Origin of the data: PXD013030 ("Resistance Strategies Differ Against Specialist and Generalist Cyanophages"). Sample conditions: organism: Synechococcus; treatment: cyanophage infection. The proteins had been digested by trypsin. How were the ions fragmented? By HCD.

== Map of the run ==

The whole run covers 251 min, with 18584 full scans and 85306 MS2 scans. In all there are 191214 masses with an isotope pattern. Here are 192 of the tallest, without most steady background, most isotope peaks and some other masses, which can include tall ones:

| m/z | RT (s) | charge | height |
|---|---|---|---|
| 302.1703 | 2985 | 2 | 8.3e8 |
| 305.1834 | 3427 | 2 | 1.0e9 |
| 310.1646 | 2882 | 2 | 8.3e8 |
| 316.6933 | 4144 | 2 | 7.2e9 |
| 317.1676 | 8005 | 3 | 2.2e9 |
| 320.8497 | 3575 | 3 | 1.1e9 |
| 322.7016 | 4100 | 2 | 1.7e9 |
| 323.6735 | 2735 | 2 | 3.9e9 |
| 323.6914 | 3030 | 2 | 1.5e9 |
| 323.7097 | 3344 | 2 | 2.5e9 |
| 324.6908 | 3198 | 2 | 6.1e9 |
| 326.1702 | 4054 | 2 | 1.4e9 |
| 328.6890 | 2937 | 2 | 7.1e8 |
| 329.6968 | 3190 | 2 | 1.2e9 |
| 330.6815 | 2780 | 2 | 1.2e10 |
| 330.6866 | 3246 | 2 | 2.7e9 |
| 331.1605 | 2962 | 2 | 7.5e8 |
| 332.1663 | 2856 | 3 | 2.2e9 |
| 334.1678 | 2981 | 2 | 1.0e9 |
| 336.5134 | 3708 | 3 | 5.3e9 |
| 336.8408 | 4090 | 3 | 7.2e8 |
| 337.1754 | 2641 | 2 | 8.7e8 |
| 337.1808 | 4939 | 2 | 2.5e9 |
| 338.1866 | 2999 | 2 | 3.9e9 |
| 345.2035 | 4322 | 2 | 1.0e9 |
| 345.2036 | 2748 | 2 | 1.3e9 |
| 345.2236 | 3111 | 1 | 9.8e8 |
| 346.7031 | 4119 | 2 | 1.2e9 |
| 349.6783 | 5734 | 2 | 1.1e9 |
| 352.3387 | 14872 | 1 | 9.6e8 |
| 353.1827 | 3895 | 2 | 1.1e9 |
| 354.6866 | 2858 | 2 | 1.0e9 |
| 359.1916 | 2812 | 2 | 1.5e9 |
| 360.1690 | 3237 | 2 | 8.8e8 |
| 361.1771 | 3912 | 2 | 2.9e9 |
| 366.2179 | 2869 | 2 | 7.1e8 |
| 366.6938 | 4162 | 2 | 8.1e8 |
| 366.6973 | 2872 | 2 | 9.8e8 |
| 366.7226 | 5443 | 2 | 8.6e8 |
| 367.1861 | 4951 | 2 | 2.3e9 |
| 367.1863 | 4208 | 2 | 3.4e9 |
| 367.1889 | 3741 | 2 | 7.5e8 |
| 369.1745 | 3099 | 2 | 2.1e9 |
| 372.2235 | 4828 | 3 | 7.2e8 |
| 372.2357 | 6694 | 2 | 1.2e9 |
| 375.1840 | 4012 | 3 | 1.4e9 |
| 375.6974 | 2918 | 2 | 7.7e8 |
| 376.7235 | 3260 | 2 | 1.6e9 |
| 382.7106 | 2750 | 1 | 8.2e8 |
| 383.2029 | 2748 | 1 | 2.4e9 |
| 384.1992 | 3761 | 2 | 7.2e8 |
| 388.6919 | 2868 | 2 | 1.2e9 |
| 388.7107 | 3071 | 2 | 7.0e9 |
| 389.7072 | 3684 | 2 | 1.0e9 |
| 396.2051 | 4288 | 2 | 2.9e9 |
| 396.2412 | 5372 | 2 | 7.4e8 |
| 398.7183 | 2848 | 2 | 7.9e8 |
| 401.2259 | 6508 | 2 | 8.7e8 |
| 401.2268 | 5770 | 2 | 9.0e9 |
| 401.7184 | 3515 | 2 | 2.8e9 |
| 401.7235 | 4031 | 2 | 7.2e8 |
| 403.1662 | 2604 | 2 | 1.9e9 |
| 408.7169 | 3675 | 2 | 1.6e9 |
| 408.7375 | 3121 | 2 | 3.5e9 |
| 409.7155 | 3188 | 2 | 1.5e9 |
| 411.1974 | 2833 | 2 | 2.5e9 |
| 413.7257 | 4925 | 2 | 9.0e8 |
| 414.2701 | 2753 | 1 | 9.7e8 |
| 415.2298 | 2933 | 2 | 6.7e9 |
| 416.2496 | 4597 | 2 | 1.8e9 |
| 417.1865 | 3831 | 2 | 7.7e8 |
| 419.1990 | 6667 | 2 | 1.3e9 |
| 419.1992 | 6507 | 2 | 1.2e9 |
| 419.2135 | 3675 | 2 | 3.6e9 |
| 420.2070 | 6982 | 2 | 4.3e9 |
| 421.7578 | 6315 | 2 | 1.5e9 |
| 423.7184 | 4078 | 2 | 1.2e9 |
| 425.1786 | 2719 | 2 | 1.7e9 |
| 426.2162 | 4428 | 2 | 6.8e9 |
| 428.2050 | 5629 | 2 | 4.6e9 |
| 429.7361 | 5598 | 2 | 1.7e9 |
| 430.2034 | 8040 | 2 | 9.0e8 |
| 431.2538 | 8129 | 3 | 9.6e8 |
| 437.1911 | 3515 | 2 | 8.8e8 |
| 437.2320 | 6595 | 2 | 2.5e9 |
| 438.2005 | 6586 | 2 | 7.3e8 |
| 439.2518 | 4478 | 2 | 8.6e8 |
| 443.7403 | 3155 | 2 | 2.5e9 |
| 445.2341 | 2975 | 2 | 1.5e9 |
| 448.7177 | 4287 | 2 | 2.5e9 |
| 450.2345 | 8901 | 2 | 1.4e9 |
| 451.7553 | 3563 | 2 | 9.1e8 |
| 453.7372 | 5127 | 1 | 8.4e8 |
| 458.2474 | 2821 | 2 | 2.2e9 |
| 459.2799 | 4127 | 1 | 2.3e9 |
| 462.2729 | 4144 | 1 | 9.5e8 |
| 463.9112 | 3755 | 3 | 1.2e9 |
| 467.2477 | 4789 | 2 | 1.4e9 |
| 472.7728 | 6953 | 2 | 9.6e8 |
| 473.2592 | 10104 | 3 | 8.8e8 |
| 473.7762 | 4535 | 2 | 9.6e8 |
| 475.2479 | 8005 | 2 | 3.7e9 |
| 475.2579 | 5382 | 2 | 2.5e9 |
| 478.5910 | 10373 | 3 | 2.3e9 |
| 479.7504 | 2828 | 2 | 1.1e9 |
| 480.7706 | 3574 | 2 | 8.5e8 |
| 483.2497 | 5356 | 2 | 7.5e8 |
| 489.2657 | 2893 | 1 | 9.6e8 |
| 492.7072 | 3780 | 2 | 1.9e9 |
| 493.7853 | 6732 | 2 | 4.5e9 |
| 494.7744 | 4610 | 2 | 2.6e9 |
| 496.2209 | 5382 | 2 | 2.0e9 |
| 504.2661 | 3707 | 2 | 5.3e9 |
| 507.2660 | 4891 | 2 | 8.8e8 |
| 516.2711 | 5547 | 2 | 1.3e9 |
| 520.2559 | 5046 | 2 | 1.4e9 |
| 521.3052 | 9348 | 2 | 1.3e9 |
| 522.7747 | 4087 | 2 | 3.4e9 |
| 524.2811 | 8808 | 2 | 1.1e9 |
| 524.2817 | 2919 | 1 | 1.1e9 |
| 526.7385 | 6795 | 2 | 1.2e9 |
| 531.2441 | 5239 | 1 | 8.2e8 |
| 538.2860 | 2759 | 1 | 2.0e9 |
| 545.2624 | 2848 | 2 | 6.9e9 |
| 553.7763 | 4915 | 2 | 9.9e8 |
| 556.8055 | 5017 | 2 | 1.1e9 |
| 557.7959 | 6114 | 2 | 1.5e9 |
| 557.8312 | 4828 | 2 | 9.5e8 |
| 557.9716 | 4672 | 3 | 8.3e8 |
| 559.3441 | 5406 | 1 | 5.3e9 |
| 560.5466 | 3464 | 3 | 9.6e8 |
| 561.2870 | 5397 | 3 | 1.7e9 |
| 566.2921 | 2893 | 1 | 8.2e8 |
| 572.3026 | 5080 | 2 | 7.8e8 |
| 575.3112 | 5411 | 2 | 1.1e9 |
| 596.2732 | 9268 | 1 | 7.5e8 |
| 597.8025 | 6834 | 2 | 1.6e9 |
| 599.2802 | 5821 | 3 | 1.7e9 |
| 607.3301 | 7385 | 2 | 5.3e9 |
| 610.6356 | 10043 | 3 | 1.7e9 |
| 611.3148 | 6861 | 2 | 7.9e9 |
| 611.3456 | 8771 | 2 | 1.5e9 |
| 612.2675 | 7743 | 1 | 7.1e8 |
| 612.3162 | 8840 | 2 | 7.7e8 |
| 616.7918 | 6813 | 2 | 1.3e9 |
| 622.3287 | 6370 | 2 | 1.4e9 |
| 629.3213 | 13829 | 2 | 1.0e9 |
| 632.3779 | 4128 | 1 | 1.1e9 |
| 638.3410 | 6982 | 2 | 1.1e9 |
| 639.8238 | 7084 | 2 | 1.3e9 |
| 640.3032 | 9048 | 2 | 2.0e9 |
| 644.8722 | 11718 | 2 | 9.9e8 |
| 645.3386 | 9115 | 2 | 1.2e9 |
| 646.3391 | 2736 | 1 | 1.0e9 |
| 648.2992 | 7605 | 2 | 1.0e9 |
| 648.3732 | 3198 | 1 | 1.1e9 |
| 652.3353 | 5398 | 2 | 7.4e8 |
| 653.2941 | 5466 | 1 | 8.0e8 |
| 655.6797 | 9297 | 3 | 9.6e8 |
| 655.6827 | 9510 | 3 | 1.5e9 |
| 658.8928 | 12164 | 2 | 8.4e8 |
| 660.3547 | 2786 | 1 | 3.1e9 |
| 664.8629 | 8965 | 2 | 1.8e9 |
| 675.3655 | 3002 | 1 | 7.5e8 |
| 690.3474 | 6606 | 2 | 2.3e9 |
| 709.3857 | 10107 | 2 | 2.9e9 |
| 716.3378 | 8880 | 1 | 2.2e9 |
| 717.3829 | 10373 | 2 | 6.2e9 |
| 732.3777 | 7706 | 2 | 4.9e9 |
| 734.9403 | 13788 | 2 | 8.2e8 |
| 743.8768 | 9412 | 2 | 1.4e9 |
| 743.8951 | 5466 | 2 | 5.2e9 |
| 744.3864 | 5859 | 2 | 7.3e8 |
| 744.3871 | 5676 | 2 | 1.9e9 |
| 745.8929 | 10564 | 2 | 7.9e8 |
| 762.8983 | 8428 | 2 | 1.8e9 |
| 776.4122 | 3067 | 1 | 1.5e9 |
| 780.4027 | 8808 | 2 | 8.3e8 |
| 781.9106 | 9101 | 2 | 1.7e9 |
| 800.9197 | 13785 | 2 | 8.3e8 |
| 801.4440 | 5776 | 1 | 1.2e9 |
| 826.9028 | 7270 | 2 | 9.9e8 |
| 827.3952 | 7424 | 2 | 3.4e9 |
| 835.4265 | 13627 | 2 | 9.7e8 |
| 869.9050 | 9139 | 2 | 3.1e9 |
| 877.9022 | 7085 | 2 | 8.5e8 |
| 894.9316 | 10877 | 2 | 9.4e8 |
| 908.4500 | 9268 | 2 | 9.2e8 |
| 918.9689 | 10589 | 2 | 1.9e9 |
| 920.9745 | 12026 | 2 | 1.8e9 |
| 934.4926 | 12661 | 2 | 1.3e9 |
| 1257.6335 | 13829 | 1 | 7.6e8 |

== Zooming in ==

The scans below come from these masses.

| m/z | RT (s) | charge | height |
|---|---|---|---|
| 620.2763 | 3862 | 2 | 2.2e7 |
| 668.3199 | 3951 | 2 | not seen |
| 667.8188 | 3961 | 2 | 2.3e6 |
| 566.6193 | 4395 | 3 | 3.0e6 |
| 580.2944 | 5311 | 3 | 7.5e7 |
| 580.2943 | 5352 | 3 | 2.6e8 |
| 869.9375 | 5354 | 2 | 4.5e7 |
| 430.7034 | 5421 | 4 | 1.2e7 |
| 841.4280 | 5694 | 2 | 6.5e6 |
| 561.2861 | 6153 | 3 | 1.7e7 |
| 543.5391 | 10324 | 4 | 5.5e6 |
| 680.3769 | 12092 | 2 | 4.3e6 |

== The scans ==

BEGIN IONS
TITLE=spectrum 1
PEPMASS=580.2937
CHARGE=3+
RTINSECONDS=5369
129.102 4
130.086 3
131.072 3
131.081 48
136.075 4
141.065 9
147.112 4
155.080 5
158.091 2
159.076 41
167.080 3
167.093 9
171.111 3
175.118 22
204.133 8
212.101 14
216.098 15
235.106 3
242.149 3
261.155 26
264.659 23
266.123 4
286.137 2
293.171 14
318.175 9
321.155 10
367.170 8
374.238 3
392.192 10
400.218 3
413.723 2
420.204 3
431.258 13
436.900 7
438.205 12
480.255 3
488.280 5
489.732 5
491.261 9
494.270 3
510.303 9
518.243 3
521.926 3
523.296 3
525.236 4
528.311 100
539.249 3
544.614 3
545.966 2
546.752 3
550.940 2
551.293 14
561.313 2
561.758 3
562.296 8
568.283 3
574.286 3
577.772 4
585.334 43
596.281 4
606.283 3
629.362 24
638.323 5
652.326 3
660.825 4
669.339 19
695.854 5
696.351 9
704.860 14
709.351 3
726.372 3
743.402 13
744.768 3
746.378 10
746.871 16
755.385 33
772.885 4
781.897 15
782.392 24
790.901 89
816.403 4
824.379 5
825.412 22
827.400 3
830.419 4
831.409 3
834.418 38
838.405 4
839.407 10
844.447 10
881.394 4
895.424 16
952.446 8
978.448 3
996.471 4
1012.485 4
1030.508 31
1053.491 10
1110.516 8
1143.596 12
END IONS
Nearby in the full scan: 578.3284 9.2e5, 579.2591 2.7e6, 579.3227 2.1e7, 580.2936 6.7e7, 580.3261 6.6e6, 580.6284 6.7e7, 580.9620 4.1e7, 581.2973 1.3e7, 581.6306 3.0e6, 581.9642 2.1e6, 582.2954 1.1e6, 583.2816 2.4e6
Fragment annotation:
- y1, 147.11
- y2, 204.13
- y3, 261.16
- y3++, 131.08
- y4, 374.24
- y5, 431.26
- y6, 528.31
- y6++, 264.66
- y7, 629.36
- y8, 743.40
- y9, 844.45
- y11, 1030.51
- y12, 1143.60
- y13++, 669.34
- y14++, 704.86
- y15++, 755.39
- y16++, 790.90
- y17++, 834.42
- b2, 159.08
- b6, 596.28
- b9, 895.42
- b10, 996.47
- b11, 1110.52
- b12++, 606.28
- y1-H2O, 129.10
- y1-NH3, 130.09
- y8-NH3, 726.37
- y9-H2O++, 413.72
- y13-NH3++, 660.83
- y14-H2O++, 695.85
- y14-NH3++, 696.35
- y15-H2O++, 746.38
- y15-NH3++, 746.87
- y16-H2O++, 781.90
- y16-NH3++, 782.39
- y17-H2O++, 825.41
- b2-H2O, 141.07
- b3-H2O, 212.10
- b10-H2O++, 489.73
- b11-H2O++, 546.75
- a6, 568.28
- precursor-H2O+++, 574.29
- internal-PG, 155.08
- internal-IG, 171.11
- internal-TN, 216.10
- internal-AH(+57.02), 266.12
- internal-TAH(+57.02), 367.17
- internal-ATAH(+57.02), 438.21
- internal-TAH(+57.02)I, 480.26
Likeliest peptide: ASATAH(+57.02)IGETNTPGLGGK
Confidence: 0.75
Not ruled out: something else, 0.25

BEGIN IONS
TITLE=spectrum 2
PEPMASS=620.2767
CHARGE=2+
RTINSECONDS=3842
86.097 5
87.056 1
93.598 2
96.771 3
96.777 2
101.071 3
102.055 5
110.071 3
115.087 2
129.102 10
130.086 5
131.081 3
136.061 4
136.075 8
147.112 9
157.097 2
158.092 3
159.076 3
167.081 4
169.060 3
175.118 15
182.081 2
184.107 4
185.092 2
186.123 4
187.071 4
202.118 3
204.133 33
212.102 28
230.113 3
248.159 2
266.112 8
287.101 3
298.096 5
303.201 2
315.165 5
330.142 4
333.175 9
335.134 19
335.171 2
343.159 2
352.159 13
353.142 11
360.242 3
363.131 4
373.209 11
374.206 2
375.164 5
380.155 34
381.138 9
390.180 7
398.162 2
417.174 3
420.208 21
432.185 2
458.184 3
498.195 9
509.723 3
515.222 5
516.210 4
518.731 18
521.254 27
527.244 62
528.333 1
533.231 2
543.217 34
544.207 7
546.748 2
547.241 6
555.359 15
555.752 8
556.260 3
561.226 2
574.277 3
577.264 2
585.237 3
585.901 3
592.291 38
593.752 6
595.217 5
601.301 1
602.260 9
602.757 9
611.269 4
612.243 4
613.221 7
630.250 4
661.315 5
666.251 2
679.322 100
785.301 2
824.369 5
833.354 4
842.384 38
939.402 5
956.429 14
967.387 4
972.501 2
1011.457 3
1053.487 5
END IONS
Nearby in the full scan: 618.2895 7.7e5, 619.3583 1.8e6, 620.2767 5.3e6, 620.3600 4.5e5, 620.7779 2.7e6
Fragment annotation:
- y1, 147.11
- y2, 204.13
- y3, 333.18
- y4, 420.21
- y5, 521.25
- y6, 592.29
- y7, 679.32
- y8, 842.38
- y9, 956.43
- y10, 1053.49
- y10++, 527.24
- y11++, 555.75
- b2, 187.07
- b4, 398.16
- b5, 561.23
- y1-H2O, 129.10
- y1-NH3, 130.09
- y2-H2O, 186.12
- y3-H2O, 315.17
- y6-H2O, 574.28
- y7-H2O, 661.32
- y8-H2O, 824.37
- y9-NH3, 939.40
- y10-NH3++, 518.73
- y11-H2O++, 546.75
- y11-NH3++, 547.24
- b2-H2O, 169.06
- b3-H2O, 266.11
- b4-H2O, 380.16
- b4-NH3, 381.14
- b5-H2O, 543.22
- b5-NH3, 544.21
- b6-H2O, 630.25
- a1, 102.06
- a2, 159.08
- a5, 533.23
- precursor-H2O++, 611.27
- internal-PN-CO, 184.11
- internal-PN, 212.10
- internal-PNY, 375.16
- internal-GPNY, 432.19
- N immonium, 87.06
- Y immonium, 136.08
Likeliest peptide: EGPNYSATSEGK
Confidence: 0.99

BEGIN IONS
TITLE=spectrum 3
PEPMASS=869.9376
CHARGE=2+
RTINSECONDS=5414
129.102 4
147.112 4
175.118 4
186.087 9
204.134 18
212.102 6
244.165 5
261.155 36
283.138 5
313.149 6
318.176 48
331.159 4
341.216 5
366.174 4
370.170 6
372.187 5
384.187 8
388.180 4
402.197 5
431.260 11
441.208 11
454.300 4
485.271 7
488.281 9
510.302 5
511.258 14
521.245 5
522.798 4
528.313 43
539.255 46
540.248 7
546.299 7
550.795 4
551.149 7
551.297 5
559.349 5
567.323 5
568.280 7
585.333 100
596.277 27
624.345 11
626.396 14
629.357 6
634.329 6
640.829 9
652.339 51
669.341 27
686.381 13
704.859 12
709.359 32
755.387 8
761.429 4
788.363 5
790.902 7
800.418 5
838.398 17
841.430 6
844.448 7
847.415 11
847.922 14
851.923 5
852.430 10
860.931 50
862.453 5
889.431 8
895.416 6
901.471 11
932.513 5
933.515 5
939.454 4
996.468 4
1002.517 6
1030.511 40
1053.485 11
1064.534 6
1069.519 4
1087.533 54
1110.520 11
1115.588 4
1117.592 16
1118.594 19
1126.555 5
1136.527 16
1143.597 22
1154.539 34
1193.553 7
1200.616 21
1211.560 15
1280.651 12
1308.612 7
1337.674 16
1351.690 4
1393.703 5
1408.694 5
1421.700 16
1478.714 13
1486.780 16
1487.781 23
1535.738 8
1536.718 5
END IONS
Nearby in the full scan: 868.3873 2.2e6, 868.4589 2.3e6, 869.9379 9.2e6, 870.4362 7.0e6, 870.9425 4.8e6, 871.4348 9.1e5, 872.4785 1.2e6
Fragment annotation: none made
Likeliest peptide: no confident match

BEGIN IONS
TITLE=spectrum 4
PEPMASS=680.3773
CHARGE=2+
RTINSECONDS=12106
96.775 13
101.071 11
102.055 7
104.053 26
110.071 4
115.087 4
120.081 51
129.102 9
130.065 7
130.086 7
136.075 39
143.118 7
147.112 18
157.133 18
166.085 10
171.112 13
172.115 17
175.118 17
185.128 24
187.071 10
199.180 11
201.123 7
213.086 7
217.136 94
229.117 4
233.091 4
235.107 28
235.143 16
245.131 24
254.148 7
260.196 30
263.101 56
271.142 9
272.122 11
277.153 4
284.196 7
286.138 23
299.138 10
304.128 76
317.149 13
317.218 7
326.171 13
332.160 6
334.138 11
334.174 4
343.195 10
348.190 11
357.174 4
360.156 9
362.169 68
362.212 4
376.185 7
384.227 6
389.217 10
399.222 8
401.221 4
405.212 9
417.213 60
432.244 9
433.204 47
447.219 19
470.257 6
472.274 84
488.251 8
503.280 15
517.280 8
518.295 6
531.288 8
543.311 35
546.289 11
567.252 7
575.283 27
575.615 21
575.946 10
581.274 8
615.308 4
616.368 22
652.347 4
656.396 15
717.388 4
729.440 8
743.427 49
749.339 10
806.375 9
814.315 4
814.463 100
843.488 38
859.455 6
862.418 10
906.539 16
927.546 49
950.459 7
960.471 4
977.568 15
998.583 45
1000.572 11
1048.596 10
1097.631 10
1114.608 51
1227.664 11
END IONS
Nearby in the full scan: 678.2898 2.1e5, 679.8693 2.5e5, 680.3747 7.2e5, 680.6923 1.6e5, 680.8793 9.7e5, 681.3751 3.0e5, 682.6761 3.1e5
Fragment annotation:
- y1, 147.11
- y2, 260.20
- y4, 472.27
- y5, 543.31
- y6, 656.40
- y7, 743.43
- y8, 814.46
- y9, 927.55
- y10, 998.58
- b2, 263.10
- b3, 362.17
- b4, 433.20
- b5, 546.29
- y1-H2O, 129.10
- y1-NH3, 130.09
- y8-NH3++, 399.22
- a2, 235.11
- a3, 334.17
- a4, 405.21
- a5, 518.30
- internal-VAI, 284.20
- internal-DVA, 286.14
- internal-PDL, 326.17
- internal-AIAS, 343.20
- F immonium, 120.08
Likeliest peptide: FDVAIASLAPDLK
Confidence: 0.99

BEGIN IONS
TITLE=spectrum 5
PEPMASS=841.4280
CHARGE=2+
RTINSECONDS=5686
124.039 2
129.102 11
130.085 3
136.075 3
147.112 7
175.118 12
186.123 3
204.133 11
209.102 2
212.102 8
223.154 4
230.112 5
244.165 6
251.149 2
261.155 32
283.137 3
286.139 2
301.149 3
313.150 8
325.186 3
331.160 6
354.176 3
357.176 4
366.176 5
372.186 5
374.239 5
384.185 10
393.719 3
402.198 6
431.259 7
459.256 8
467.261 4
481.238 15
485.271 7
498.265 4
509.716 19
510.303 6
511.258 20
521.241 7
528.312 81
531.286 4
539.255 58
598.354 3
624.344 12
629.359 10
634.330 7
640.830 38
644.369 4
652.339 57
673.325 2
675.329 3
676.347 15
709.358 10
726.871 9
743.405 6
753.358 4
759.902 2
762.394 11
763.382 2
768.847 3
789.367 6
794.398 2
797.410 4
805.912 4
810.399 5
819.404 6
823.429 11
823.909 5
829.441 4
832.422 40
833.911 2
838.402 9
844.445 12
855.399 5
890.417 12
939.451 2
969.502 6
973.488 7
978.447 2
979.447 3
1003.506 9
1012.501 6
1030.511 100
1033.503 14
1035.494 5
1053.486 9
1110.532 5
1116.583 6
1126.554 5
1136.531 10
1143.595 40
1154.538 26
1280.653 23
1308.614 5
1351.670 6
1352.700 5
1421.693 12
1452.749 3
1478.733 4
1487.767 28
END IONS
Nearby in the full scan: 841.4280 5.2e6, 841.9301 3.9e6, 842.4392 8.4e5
Fragment annotation:
- y1, 147.11
- y2, 204.13
- y3, 261.16
- y4, 374.24
- y5, 431.26
- y6, 528.31
- y7, 629.36
- y8, 743.41
- y9, 844.45
- y10, 973.49
- y11, 1030.51
- y12, 1143.60
- y13, 1280.65
- y13++, 640.83
- y14++, 676.35
- y15, 1452.75
- y15++, 726.87
- y16++, 762.39
- y17++, 805.91
- b3, 230.11
- b4, 331.16
- b5, 402.20
- b6, 539.26
- b7, 652.34
- b8, 709.36
- b9, 838.40
- b10, 939.45
- b11, 1053.49
- b12, 1154.54
- b14, 1308.61
- b15, 1421.69
- y1-H2O, 129.10
- y1-NH3, 130.09
- y2-H2O, 186.12
- y11-H2O, 1012.50
- b3-H2O, 212.10
- b4-H2O, 313.15
- b5-H2O, 384.19
- b6-H2O, 521.24
- b7-H2O, 634.33
- b12-H2O, 1136.53
- a6, 511.26
- a7, 624.34
- precursor-H2O++, 832.42
- internal-AH, 209.10
- internal-HI-CO, 223.15
- internal-HI, 251.15
- internal-PGLG, 325.19
Likeliest peptide: ASATAHIGETNTPGLGGK
Confidence: 0.99

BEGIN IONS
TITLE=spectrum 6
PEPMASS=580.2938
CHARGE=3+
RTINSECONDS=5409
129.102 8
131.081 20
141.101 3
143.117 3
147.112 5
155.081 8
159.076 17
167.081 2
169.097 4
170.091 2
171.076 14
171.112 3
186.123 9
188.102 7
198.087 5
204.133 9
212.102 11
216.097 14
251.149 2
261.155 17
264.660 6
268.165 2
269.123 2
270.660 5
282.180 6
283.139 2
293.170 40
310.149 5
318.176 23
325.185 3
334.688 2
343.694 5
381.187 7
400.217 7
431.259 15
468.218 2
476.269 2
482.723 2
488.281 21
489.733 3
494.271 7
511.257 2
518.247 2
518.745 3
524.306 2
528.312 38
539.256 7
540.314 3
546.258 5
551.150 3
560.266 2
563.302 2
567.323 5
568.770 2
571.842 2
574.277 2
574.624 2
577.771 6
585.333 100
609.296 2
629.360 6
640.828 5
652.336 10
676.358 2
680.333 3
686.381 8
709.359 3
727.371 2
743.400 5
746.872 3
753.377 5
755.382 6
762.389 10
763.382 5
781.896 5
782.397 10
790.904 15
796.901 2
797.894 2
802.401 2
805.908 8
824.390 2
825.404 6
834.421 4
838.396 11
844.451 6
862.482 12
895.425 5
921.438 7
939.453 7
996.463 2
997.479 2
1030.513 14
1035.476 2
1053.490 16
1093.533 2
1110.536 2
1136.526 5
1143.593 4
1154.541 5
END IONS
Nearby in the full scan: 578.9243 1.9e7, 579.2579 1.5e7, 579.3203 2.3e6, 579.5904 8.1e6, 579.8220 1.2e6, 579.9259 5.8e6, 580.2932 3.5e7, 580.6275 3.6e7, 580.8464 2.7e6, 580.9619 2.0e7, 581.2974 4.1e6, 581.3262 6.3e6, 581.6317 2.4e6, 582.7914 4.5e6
Fragment annotation: none made
Likeliest peptide: no peptide assigned

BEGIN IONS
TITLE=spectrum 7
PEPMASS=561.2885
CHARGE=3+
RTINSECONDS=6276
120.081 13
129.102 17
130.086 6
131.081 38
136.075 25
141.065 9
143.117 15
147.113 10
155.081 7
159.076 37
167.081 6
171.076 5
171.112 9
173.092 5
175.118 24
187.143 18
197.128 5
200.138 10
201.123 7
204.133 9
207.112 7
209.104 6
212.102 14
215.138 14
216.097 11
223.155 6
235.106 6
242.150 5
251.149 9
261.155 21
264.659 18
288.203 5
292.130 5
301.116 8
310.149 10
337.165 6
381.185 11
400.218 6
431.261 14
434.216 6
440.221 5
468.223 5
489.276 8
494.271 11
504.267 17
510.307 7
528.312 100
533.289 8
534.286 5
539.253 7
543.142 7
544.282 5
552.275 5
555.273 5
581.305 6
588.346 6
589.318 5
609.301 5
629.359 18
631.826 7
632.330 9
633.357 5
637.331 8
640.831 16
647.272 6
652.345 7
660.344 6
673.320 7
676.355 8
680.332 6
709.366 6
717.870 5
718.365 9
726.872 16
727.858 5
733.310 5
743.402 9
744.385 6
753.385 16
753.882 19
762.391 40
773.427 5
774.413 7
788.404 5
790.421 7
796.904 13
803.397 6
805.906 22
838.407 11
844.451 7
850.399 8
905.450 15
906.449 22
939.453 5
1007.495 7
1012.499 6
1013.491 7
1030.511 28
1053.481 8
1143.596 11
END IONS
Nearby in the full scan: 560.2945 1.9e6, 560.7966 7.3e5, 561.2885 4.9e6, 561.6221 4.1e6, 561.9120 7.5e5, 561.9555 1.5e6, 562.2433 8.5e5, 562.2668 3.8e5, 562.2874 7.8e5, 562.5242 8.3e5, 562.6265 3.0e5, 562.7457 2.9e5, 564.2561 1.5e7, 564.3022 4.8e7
Same neutral mass as scan 5, at another charge, but 10 min later. Shared peaks include that scan's y9, y11, y12, y13++, y14++, y15++, y16++ and y17++.
Fragment annotation:
- y1, 147.11
- y2, 204.13
- y3, 261.16
- y3++, 131.08
- y5, 431.26
- y6, 528.31
- y6++, 264.66
- y7, 629.36
- y8, 743.40
- y9, 844.45
- y11, 1030.51
- y12, 1143.60
- y13++, 640.83
- y14++, 676.36
- y15++, 726.87
- y16++, 762.39
- y17++, 805.91
- b2, 159.08
- b6, 539.25
- b7, 652.35
- b8, 709.37
- b9, 838.41
- b10, 939.45
- b11, 1053.48
- y1-H2O, 129.10
- y1-NH3, 130.09
- y11-H2O, 1012.50
- y11-NH3, 1013.49
- y13-H2O++, 631.83
- y15-H2O++, 717.87
- y15-NH3++, 718.37
- y16-H2O++, 753.39
- y16-NH3++, 753.88
- y17-H2O++, 796.90
- b2-H2O, 141.07
- b3-H2O, 212.10
- internal-IG-CO, 143.12
- internal-PG, 155.08
- internal-IG, 171.11
- internal-AT, 173.09
- internal-AH, 209.10
- internal-TN, 216.10
- internal-HI-CO, 223.16
- internal-HI, 251.15
- internal-TAH, 310.15
- internal-ATAH, 381.19
- y13-H2O++ M+1, 632.33
Likeliest peptide: ASATAHIGETNTPGLGGK
Confidence: 0.99

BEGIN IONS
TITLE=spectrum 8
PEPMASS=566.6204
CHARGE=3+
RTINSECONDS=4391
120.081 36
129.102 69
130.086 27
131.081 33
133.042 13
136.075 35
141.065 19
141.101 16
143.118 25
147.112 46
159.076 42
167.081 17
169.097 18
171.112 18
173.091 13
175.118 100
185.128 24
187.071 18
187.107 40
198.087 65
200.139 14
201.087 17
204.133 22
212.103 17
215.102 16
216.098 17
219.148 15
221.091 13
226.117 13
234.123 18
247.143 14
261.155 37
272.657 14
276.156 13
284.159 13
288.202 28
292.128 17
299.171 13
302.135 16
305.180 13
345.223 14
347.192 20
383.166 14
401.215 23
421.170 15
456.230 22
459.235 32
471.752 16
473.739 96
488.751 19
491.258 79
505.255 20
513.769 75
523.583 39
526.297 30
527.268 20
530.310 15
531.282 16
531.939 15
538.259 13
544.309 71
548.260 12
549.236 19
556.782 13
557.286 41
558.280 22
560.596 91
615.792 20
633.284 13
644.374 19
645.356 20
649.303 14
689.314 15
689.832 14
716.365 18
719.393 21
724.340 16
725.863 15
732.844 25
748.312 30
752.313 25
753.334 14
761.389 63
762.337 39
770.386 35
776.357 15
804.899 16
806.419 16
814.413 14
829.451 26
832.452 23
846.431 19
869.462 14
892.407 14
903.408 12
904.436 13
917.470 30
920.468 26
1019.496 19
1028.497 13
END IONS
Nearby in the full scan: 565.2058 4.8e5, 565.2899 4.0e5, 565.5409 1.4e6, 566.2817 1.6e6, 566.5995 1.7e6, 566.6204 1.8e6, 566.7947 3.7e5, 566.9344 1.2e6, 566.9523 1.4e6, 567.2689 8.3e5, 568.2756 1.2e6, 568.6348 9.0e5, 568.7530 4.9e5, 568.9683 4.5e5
Fragment annotation:
- y1, 147.11
- y2, 204.13
- y3, 261.16
- y3++, 131.08
- y6, 544.31
- y6++, 272.66
- y7, 645.36
- y16++, 770.39
- b2, 159.08
- y1-H2O, 129.10
- y1-NH3, 130.09
- y2-NH3, 187.11
- y11-H2O, 1028.50
- y15-H2O++, 725.86
- y16-H2O++, 761.39
- y17-H2O++, 804.90
- b2-H2O, 141.07
- b3-H2O, 212.10
- internal-P(+15.99)GL, 284.16
Likeliest peptide: ASATAHIGETNTP(+15.99)GLGGK
Confidence: 0.40
Not ruled out: something else, 0.60

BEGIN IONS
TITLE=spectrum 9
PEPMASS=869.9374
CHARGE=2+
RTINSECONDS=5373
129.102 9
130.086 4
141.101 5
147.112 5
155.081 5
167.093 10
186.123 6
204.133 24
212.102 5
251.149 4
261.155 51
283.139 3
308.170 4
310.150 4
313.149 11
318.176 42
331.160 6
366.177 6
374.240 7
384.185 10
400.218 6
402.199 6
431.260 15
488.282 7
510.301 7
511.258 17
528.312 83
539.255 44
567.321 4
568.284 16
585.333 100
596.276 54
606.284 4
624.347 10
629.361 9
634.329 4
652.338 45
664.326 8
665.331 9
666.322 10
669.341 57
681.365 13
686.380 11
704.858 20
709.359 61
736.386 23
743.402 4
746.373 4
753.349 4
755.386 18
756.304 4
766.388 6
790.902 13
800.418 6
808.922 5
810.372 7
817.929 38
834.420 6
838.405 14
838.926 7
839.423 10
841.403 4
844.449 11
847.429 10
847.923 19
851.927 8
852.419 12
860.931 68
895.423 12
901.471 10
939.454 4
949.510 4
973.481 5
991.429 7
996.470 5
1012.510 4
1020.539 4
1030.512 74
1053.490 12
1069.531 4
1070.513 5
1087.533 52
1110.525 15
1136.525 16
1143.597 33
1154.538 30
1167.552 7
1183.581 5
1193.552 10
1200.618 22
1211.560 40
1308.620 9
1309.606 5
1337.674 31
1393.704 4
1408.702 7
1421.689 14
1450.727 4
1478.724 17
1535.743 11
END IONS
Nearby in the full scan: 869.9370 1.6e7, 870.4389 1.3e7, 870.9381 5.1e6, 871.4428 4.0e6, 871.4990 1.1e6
Relative to scan 7, the neutral mass is about 57.02 Da heavier. The peaks in common include scan 7's y1, y2, y3, y5, y6, y7, y8 and y9. Shifted by that mass, divided by the ion's charge: that scan's b9 to 895.42, b10 to 996.47, y11 to 1087.53, y12 to 1200.62, y13++ to 669.34.
Fragment annotation:
- y1, 147.11
- y2, 204.13
- y3, 261.16
- y4, 374.24
- y5, 431.26
- y6, 528.31
- y7, 629.36
- y8, 743.40
- y9, 844.45
- y10, 1030.51
- y11, 1087.53
- y12, 1200.62
- y13, 1337.67
- y13++, 669.34
- y14, 1408.70
- y14++, 704.86
- y15++, 755.39
- y16++, 790.90
- y17++, 834.42
- b4, 331.16
- b5, 402.20
- b6, 539.26
- b7, 652.34
- b8, 709.36
- b9, 895.42
- b10, 996.47
- b12, 1211.56
- b12++, 606.28
- b13, 1308.62
- b15, 1478.72
- b16, 1535.74
- y1-H2O, 129.10
- y1-NH3, 130.09
- y2-H2O, 186.12
- y10-H2O, 1012.51
- y11-H2O, 1069.53
- y11-NH3, 1070.51
- y12-NH3, 1183.58
- y15-H2O++, 746.37
- b3-H2O, 212.10
- b4-H2O, 313.15
- b5-H2O, 384.19
- b7-H2O, 634.33
- b12-H2O, 1193.55
- a6, 511.26
- a7, 624.35
- a8, 681.37
- a15, 1450.73
- precursor-H2O++, 860.93
- internal-PG, 155.08
- internal-HI, 251.15
- internal-HIG, 308.17
- internal-TAH, 310.15
Likeliest peptide: ASATAHIGE(+57.02)TNTPGLGGK
Confidence: 0.60
Not ruled out: ASATAHIGETNTPGLGGK(+57.02), 0.10; something else, 0.30
The peaks do not settle the modification site.

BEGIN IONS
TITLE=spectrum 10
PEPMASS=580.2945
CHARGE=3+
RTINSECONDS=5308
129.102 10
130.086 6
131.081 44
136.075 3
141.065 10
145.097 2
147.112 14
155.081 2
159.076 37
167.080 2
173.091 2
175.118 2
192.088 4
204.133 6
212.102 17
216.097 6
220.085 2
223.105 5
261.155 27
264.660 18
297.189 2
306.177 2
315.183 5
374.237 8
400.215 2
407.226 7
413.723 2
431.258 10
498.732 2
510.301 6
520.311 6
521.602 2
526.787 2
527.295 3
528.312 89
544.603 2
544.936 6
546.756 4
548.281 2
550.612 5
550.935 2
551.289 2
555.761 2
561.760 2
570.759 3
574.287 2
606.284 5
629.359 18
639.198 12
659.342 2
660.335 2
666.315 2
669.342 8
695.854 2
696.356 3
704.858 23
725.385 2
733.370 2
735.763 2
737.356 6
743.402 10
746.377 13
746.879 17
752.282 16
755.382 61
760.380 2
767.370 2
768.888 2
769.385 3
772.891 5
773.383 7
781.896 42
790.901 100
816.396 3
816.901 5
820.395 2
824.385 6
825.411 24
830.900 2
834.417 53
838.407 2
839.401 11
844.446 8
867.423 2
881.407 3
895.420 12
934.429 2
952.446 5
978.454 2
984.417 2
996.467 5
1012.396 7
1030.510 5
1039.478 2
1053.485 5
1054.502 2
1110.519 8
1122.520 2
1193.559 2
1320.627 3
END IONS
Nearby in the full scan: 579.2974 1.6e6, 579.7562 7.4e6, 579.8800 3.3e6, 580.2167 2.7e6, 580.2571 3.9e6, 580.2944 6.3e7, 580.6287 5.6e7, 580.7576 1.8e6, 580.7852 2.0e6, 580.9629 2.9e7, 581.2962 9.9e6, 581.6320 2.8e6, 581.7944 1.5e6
Compared with scan 7, the neutral mass is about 57.02 Da heavier. Recurring here: that scan's y3++, y5, y6, y6++, y7, y8, y9 and y11. Shifted by that mass, divided by the ion's charge: scan 7's b9 to 895.42, b10 to 996.47, b11 to 1110.52, y13++ to 669.34, y14++ to 704.86.
Fragment annotation:
- y1, 147.11
- y2, 204.13
- y3, 261.16
- y3++, 131.08
- y4, 374.24
- y5, 431.26
- y6, 528.31
- y6++, 264.66
- y7, 629.36
- y7++, 315.18
- y8, 743.40
- y9, 844.45
- y11, 1030.51
- y13++, 669.34
- y14++, 704.86
- y15++, 755.38
- y16++, 790.90
- y17++, 834.42
- b2, 159.08
- b9, 895.42
- b10, 996.47
- b10++, 498.73
- b11, 1110.52
- b11++, 555.76
- b12++, 606.28
- y1-H2O, 129.10
- y1-NH3, 130.09
- y7-H2O++, 306.18
- y8-H2O, 725.39
- y9-H2O++, 413.72
- y13-H2O++, 660.34
- y14-H2O++, 695.85
- y15-H2O++, 746.38
- y15-NH3++, 746.88
- y16-H2O++, 781.90
- y17-H2O++, 825.41
- b2-H2O, 141.07
- b3-H2O, 212.10
- b10-H2O, 978.45
- b11-H2O++, 546.76
- b12-H2O, 1193.56
- a9, 867.42
- precursor-H2O+++, 574.29
- internal-AT-CO, 145.10
- internal-PG, 155.08
- internal-AT, 173.09
- internal-TN, 216.10
- y14-H2O++ M+1, 696.36
Likeliest peptide: ASATAH(+57.02)IGETNTPGLGGK
Confidence: 0.70
Not ruled out: ASATAHIGE(+57.02)TNTPGLGGK, 0.05; something else, 0.25
The peaks do not settle the modification site.

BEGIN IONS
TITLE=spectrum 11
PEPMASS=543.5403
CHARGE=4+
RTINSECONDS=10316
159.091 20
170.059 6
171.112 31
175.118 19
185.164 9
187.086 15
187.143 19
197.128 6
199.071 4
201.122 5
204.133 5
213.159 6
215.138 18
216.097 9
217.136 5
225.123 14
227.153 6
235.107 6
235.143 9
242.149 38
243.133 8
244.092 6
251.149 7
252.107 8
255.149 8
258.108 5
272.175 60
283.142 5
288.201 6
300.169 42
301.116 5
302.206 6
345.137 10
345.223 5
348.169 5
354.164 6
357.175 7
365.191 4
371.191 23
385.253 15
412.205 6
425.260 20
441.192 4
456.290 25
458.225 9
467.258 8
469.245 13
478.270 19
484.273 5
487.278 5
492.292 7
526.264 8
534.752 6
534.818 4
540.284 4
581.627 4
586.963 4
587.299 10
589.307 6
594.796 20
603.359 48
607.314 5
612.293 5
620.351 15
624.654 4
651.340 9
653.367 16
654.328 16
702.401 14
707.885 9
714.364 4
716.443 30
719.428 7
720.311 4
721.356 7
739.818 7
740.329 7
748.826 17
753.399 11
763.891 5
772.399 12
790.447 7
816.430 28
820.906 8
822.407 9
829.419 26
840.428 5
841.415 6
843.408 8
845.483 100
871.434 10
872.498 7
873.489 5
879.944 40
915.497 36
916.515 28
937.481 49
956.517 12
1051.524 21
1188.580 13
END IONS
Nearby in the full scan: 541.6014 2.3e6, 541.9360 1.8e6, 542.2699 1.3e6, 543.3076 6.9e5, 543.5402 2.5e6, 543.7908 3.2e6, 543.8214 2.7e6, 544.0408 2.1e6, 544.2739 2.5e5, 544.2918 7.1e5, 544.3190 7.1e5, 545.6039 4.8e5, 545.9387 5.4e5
Fragment annotation:
- y1, 175.12
- y2, 288.20
- y3, 425.26
- y4, 540.28
- y5, 654.33
- y6, 753.40
- y7, 840.43
- y8, 937.48
- y8++, 469.25
- y9, 1051.52
- y9++, 526.26
- y10, 1188.58
- y10++, 594.80
- y11++, 651.34
- y12++, 707.89
- y13++, 772.40
- y14++, 829.42
- y15++, 879.94
- y15+++, 586.96
- y16+++, 624.65
- b2, 300.17
- b14++, 816.43
- y7-H2O, 822.41
- y7-NH3++, 412.21
- y13-NH3++, 763.89
- y14-NH3++, 820.91
- y15-NH3++, 871.43
- a2, 272.18
- a3, 385.25
- internal-TNE, 345.14
- internal-NEI, 357.18
- internal-IHN, 365.19
- internal-ITNE, 458.23
- W immonium, 159.09
Likeliest peptide: IWITNEIIHNPSVNDHLR
Confidence: 0.65
Not ruled out: LWITNEIIHNPSVNDHLR, 0.30
The I/L forms fit the peaks equally well.

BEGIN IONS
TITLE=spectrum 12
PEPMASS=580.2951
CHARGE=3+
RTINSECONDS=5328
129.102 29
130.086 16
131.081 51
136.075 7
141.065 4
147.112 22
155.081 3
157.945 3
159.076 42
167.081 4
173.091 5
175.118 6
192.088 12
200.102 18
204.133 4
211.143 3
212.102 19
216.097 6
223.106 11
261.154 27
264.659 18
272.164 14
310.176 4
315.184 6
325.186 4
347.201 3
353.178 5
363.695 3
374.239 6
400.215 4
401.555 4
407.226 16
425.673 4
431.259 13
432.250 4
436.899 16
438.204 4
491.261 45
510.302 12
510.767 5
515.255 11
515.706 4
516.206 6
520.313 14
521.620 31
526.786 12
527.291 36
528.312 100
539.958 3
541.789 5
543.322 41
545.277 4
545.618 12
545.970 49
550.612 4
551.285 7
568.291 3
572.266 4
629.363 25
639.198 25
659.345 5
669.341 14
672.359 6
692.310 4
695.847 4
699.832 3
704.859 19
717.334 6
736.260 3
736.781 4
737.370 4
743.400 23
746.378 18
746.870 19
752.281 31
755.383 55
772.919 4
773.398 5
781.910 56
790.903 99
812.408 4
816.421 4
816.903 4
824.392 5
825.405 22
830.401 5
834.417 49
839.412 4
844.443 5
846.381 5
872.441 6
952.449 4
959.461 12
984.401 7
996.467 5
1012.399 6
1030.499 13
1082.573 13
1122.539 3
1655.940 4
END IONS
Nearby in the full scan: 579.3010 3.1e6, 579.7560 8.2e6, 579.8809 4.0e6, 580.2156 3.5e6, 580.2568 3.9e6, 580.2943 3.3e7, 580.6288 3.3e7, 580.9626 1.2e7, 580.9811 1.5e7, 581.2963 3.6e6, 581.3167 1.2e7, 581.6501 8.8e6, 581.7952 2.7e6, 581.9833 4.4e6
Relative to scan 7, this peptide measures about 57.02 Da heavier. Shared peaks include that scan's y3, y3++, y5, y6, y6++, y7, y8 and y9. Shifted by that mass, divided by the ion's charge: scan 7's b10 to 996.47, y13++ to 669.34, y14++ to 704.86, y15++ to 755.38, y16++ to 790.90.
Fragment annotation:
- y1, 147.11
- y2, 204.13
- y3, 261.15
- y3++, 131.08
- y4, 374.24
- y5, 431.26
- y6, 528.31
- y6++, 264.66
- y7, 629.36
- y7++, 315.18
- y8, 743.40
- y9, 844.44
- y13++, 669.34
- y14++, 704.86
- y15++, 755.38
- y16++, 790.90
- y17++, 834.42
- b2, 159.08
- b10, 996.47
- y1-H2O, 129.10
- y1-NH3, 130.09
- y8-NH3++, 363.70
- y14-H2O++, 695.85
- y15-H2O++, 746.38
- y15-NH3++, 746.87
- y17-H2O++, 825.41
- b2-H2O, 141.07
- b3-H2O, 212.10
- internal-PG, 155.08
- internal-AT, 173.09
- internal-TN, 216.10
- internal-PGLG, 325.19
- internal-ATAH(+57.02), 438.20
Likeliest peptide: ASATAH(+57.02)IGETNTPGLGGK
Confidence: 0.70
Not ruled out: something else, 0.30

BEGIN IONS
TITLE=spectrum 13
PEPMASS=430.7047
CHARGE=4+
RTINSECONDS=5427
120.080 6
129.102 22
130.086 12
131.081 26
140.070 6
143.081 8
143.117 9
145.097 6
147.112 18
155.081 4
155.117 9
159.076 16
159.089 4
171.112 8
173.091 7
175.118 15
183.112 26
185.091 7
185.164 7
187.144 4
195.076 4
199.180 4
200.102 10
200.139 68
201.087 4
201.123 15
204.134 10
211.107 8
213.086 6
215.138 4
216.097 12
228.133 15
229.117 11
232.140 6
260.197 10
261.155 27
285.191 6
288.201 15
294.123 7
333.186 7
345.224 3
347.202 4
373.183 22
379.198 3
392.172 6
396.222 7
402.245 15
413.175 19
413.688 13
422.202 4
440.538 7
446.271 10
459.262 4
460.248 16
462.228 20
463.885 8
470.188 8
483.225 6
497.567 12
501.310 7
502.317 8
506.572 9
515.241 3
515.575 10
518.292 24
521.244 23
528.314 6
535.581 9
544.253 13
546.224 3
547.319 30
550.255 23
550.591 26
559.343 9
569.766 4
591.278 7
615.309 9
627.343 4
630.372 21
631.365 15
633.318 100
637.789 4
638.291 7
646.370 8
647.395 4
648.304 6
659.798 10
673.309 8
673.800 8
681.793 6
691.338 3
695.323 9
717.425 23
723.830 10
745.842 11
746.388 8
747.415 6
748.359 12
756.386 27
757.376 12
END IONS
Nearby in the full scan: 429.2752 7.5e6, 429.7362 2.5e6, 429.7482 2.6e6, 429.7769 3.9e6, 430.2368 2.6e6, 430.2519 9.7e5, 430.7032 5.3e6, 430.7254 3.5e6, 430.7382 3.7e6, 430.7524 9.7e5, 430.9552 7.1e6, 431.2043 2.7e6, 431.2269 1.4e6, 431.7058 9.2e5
Relative to scan 7, the neutral mass is about 37.95 Da heavier. The peaks in common include that scan's b2, y1, y2, y3, y3++ and y6. Moved by the same mass, divided by the ion's charge: that scan's y13++ to 659.80, y14++ to 695.32, y15++ to 745.84.
Fragment annotation:
- y1, 147.11
- y2, 204.13
- y3, 261.16
- y3++, 131.08
- y6, 528.31
- y12++, 591.28
- y13++, 659.80
- y14++, 695.32
- y14+++, 463.89
- y15++, 745.84
- y15+++, 497.57
- y16+++, 521.24
- y17+++, 550.26
- b2, 159.08
- b11++, 546.22
- y1-H2O, 129.10
- y1-NH3, 130.09
- y17+++ M+1, 550.59
Likeliest peptide: ASATAHIGETNTPGLGGK plus a calcium ion in place of two protons (+37.947 Da), site not determined
Confidence: 0.90

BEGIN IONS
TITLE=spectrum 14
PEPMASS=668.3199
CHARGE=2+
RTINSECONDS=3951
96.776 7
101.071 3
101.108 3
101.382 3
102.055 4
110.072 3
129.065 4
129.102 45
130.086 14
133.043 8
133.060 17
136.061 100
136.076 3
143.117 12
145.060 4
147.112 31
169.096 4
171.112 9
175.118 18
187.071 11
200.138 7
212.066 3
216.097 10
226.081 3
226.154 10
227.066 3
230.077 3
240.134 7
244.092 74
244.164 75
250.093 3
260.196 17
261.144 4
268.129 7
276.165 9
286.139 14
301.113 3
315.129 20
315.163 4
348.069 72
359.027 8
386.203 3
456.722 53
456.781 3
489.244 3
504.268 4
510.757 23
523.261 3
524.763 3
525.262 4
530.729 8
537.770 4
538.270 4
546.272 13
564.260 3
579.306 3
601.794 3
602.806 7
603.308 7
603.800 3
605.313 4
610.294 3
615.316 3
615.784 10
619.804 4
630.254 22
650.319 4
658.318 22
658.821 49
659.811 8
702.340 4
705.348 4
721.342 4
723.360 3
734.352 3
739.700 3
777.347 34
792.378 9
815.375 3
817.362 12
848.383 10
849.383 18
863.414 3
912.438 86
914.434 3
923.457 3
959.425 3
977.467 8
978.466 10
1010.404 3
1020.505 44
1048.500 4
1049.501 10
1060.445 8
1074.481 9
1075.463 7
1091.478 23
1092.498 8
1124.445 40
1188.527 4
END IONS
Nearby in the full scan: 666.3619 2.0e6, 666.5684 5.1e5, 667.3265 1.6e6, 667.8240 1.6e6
Fragment annotation:
- y1, 147.11
- y2, 244.16
- y5, 610.29
- y8, 923.46
- y9, 1020.51
- y9++, 510.76
- y10++, 546.27
- b2, 244.09
- b3, 315.13
- b10, 1091.48
- b11, 1188.53
- y1-H2O, 129.10
- y1-NH3, 130.09
- y2-H2O, 226.15
- y11-NH3++, 601.79
- b2-H2O, 226.08
- b2-NH3, 227.07
- b9-NH3, 959.43
- a2, 216.10
- precursor-H2O++, 658.82
- internal-APA, 240.13
- internal-PAELN, 525.26
- Q immonium, 101.07
- K immonium, 101.11
- E immonium, 102.06
- H immonium, 110.07
Likeliest peptide: DQAPAELNHDPK as its M+1 isotope
Confidence: 0.99

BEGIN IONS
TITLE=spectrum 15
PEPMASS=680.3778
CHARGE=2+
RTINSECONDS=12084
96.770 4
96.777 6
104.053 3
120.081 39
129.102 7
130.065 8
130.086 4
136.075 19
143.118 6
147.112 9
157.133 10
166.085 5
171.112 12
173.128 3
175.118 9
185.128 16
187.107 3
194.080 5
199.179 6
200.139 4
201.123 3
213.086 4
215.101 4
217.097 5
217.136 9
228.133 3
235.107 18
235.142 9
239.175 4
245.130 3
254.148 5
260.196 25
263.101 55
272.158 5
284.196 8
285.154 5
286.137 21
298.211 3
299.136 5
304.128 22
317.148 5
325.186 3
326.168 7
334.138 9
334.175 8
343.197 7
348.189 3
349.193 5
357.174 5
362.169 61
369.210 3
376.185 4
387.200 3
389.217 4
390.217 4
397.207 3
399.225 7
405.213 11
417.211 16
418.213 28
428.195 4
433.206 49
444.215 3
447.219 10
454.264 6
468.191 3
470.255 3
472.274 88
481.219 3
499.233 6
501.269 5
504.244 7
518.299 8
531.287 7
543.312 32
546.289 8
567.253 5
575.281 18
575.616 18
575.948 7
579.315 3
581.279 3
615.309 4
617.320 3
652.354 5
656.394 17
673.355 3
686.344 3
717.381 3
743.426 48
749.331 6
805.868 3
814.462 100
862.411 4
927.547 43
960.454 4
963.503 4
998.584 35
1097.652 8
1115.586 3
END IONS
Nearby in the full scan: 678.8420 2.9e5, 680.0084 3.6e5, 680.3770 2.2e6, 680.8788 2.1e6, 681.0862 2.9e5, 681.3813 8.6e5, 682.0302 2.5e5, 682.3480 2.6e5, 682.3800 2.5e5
The same precursor as scan 4 and at about the same time. The peaks in common include that scan's y2, y4, y5, y6, y7, y8, y9 and y10.
Fragment annotation:
- y1, 147.11
- y2, 260.20
- y4, 472.27
- y5, 543.31
- y6, 656.39
- y7, 743.43
- y8, 814.46
- y9, 927.55
- y10, 998.58
- y11, 1097.65
- b2, 263.10
- b3, 362.17
- b4, 433.21
- b5, 546.29
- b6, 617.32
- y1-H2O, 129.10
- y1-NH3, 130.09
- y4-H2O, 454.26
- y8-NH3++, 399.23
- b7-H2O, 686.34
- a2, 235.11
- a3, 334.18
- a4, 405.21
- a5, 518.30
- internal-VA-CO, 143.12
- internal-AI-CO, 157.13
- internal-VA, 171.11
- internal-SL-CO, 173.13
- internal-AI, 185.13
- internal-DV-CO, 187.11
- internal-SL, 201.12
- internal-PD, 213.09
- internal-DV, 215.10
- internal-IAS-H2O, 254.15
- internal-IAS, 272.16
- internal-VAI, 284.20
- internal-DVA, 286.14
- internal-PDL, 326.17
- internal-AIAS, 343.20
- internal-SLAP, 369.21
- internal-LAPD, 397.21
- F immonium, 120.08
Likeliest peptide: FDVAIASLAPDLK
Confidence: 0.99

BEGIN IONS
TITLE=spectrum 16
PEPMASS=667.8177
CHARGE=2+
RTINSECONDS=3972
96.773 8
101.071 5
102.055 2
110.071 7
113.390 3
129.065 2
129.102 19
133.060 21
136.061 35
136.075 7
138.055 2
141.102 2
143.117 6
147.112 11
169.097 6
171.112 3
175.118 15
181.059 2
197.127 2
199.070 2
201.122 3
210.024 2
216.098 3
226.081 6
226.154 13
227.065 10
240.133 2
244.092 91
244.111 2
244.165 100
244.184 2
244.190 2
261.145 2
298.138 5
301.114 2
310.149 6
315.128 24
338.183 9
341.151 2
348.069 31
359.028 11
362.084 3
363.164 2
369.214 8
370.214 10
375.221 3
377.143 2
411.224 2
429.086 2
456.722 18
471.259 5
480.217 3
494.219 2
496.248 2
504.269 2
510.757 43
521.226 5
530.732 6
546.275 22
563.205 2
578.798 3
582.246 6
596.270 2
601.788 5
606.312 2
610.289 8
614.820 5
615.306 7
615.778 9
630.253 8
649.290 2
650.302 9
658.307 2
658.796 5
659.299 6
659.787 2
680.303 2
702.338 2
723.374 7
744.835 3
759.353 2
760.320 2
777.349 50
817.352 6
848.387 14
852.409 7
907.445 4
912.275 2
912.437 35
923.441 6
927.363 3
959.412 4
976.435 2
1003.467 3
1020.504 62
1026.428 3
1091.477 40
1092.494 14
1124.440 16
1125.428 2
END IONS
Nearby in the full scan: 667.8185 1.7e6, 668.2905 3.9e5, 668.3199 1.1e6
Fragment annotation:
- y1, 147.11
- y2, 244.17
- y4, 496.25
- y5, 610.29
- y6, 723.37
- y7, 852.41
- y9, 1020.50
- y9++, 510.76
- y10++, 546.28
- b2, 244.09
- b3, 315.13
- b9, 976.44
- b10, 1091.48
- y1-H2O, 129.10
- y2-H2O, 226.15
- y11-NH3++, 601.79
- b2-H2O, 226.08
- b2-NH3, 227.07
- b9-NH3, 959.41
- b9-NH3++, 480.22
- a2, 216.10
- precursor-NH3++, 659.30
- internal-AP-CO, 141.10
- internal-AP, 169.10
- internal-APA, 240.13
- internal-PAE, 298.14
- internal-PAEL, 411.22
- Q immonium, 101.07
- E immonium, 102.06
- H immonium, 110.07
Likeliest peptide: DQAPAELNHDPK
Confidence: 0.99

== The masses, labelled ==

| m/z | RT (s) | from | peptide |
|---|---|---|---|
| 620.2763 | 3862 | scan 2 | EGPNYSATSEGK |
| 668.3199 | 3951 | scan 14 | DQAPAELNHDPK as its M+1 isotope |
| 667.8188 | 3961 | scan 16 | DQAPAELNHDPK |
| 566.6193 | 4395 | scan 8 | ASATAHIGETNTP(+15.99)GLGGK (only a guess) |
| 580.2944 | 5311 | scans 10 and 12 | ASATAH(+57.02)IGETNTPGLGGK (uncertain) |
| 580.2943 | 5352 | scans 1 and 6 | ASATAH(+57.02)IGETNTPGLGGK (uncertain) |
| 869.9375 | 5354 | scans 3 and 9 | ASATAHIGE(+57.02)TNTPGLGGK (uncertain) |
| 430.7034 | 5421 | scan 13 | ASATAHIGETNTPGLGGK, carrying a calcium ion in place of two protons (+37.947 Da) at an undetermined site |
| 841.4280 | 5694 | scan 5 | ASATAHIGETNTPGLGGK |
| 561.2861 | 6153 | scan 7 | ASATAHIGETNTPGLGGK |
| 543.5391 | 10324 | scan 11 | IWITNEIIHNPSVNDHLR (I or L uncertain) |
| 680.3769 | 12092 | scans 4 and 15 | FDVAIASLAPDLK |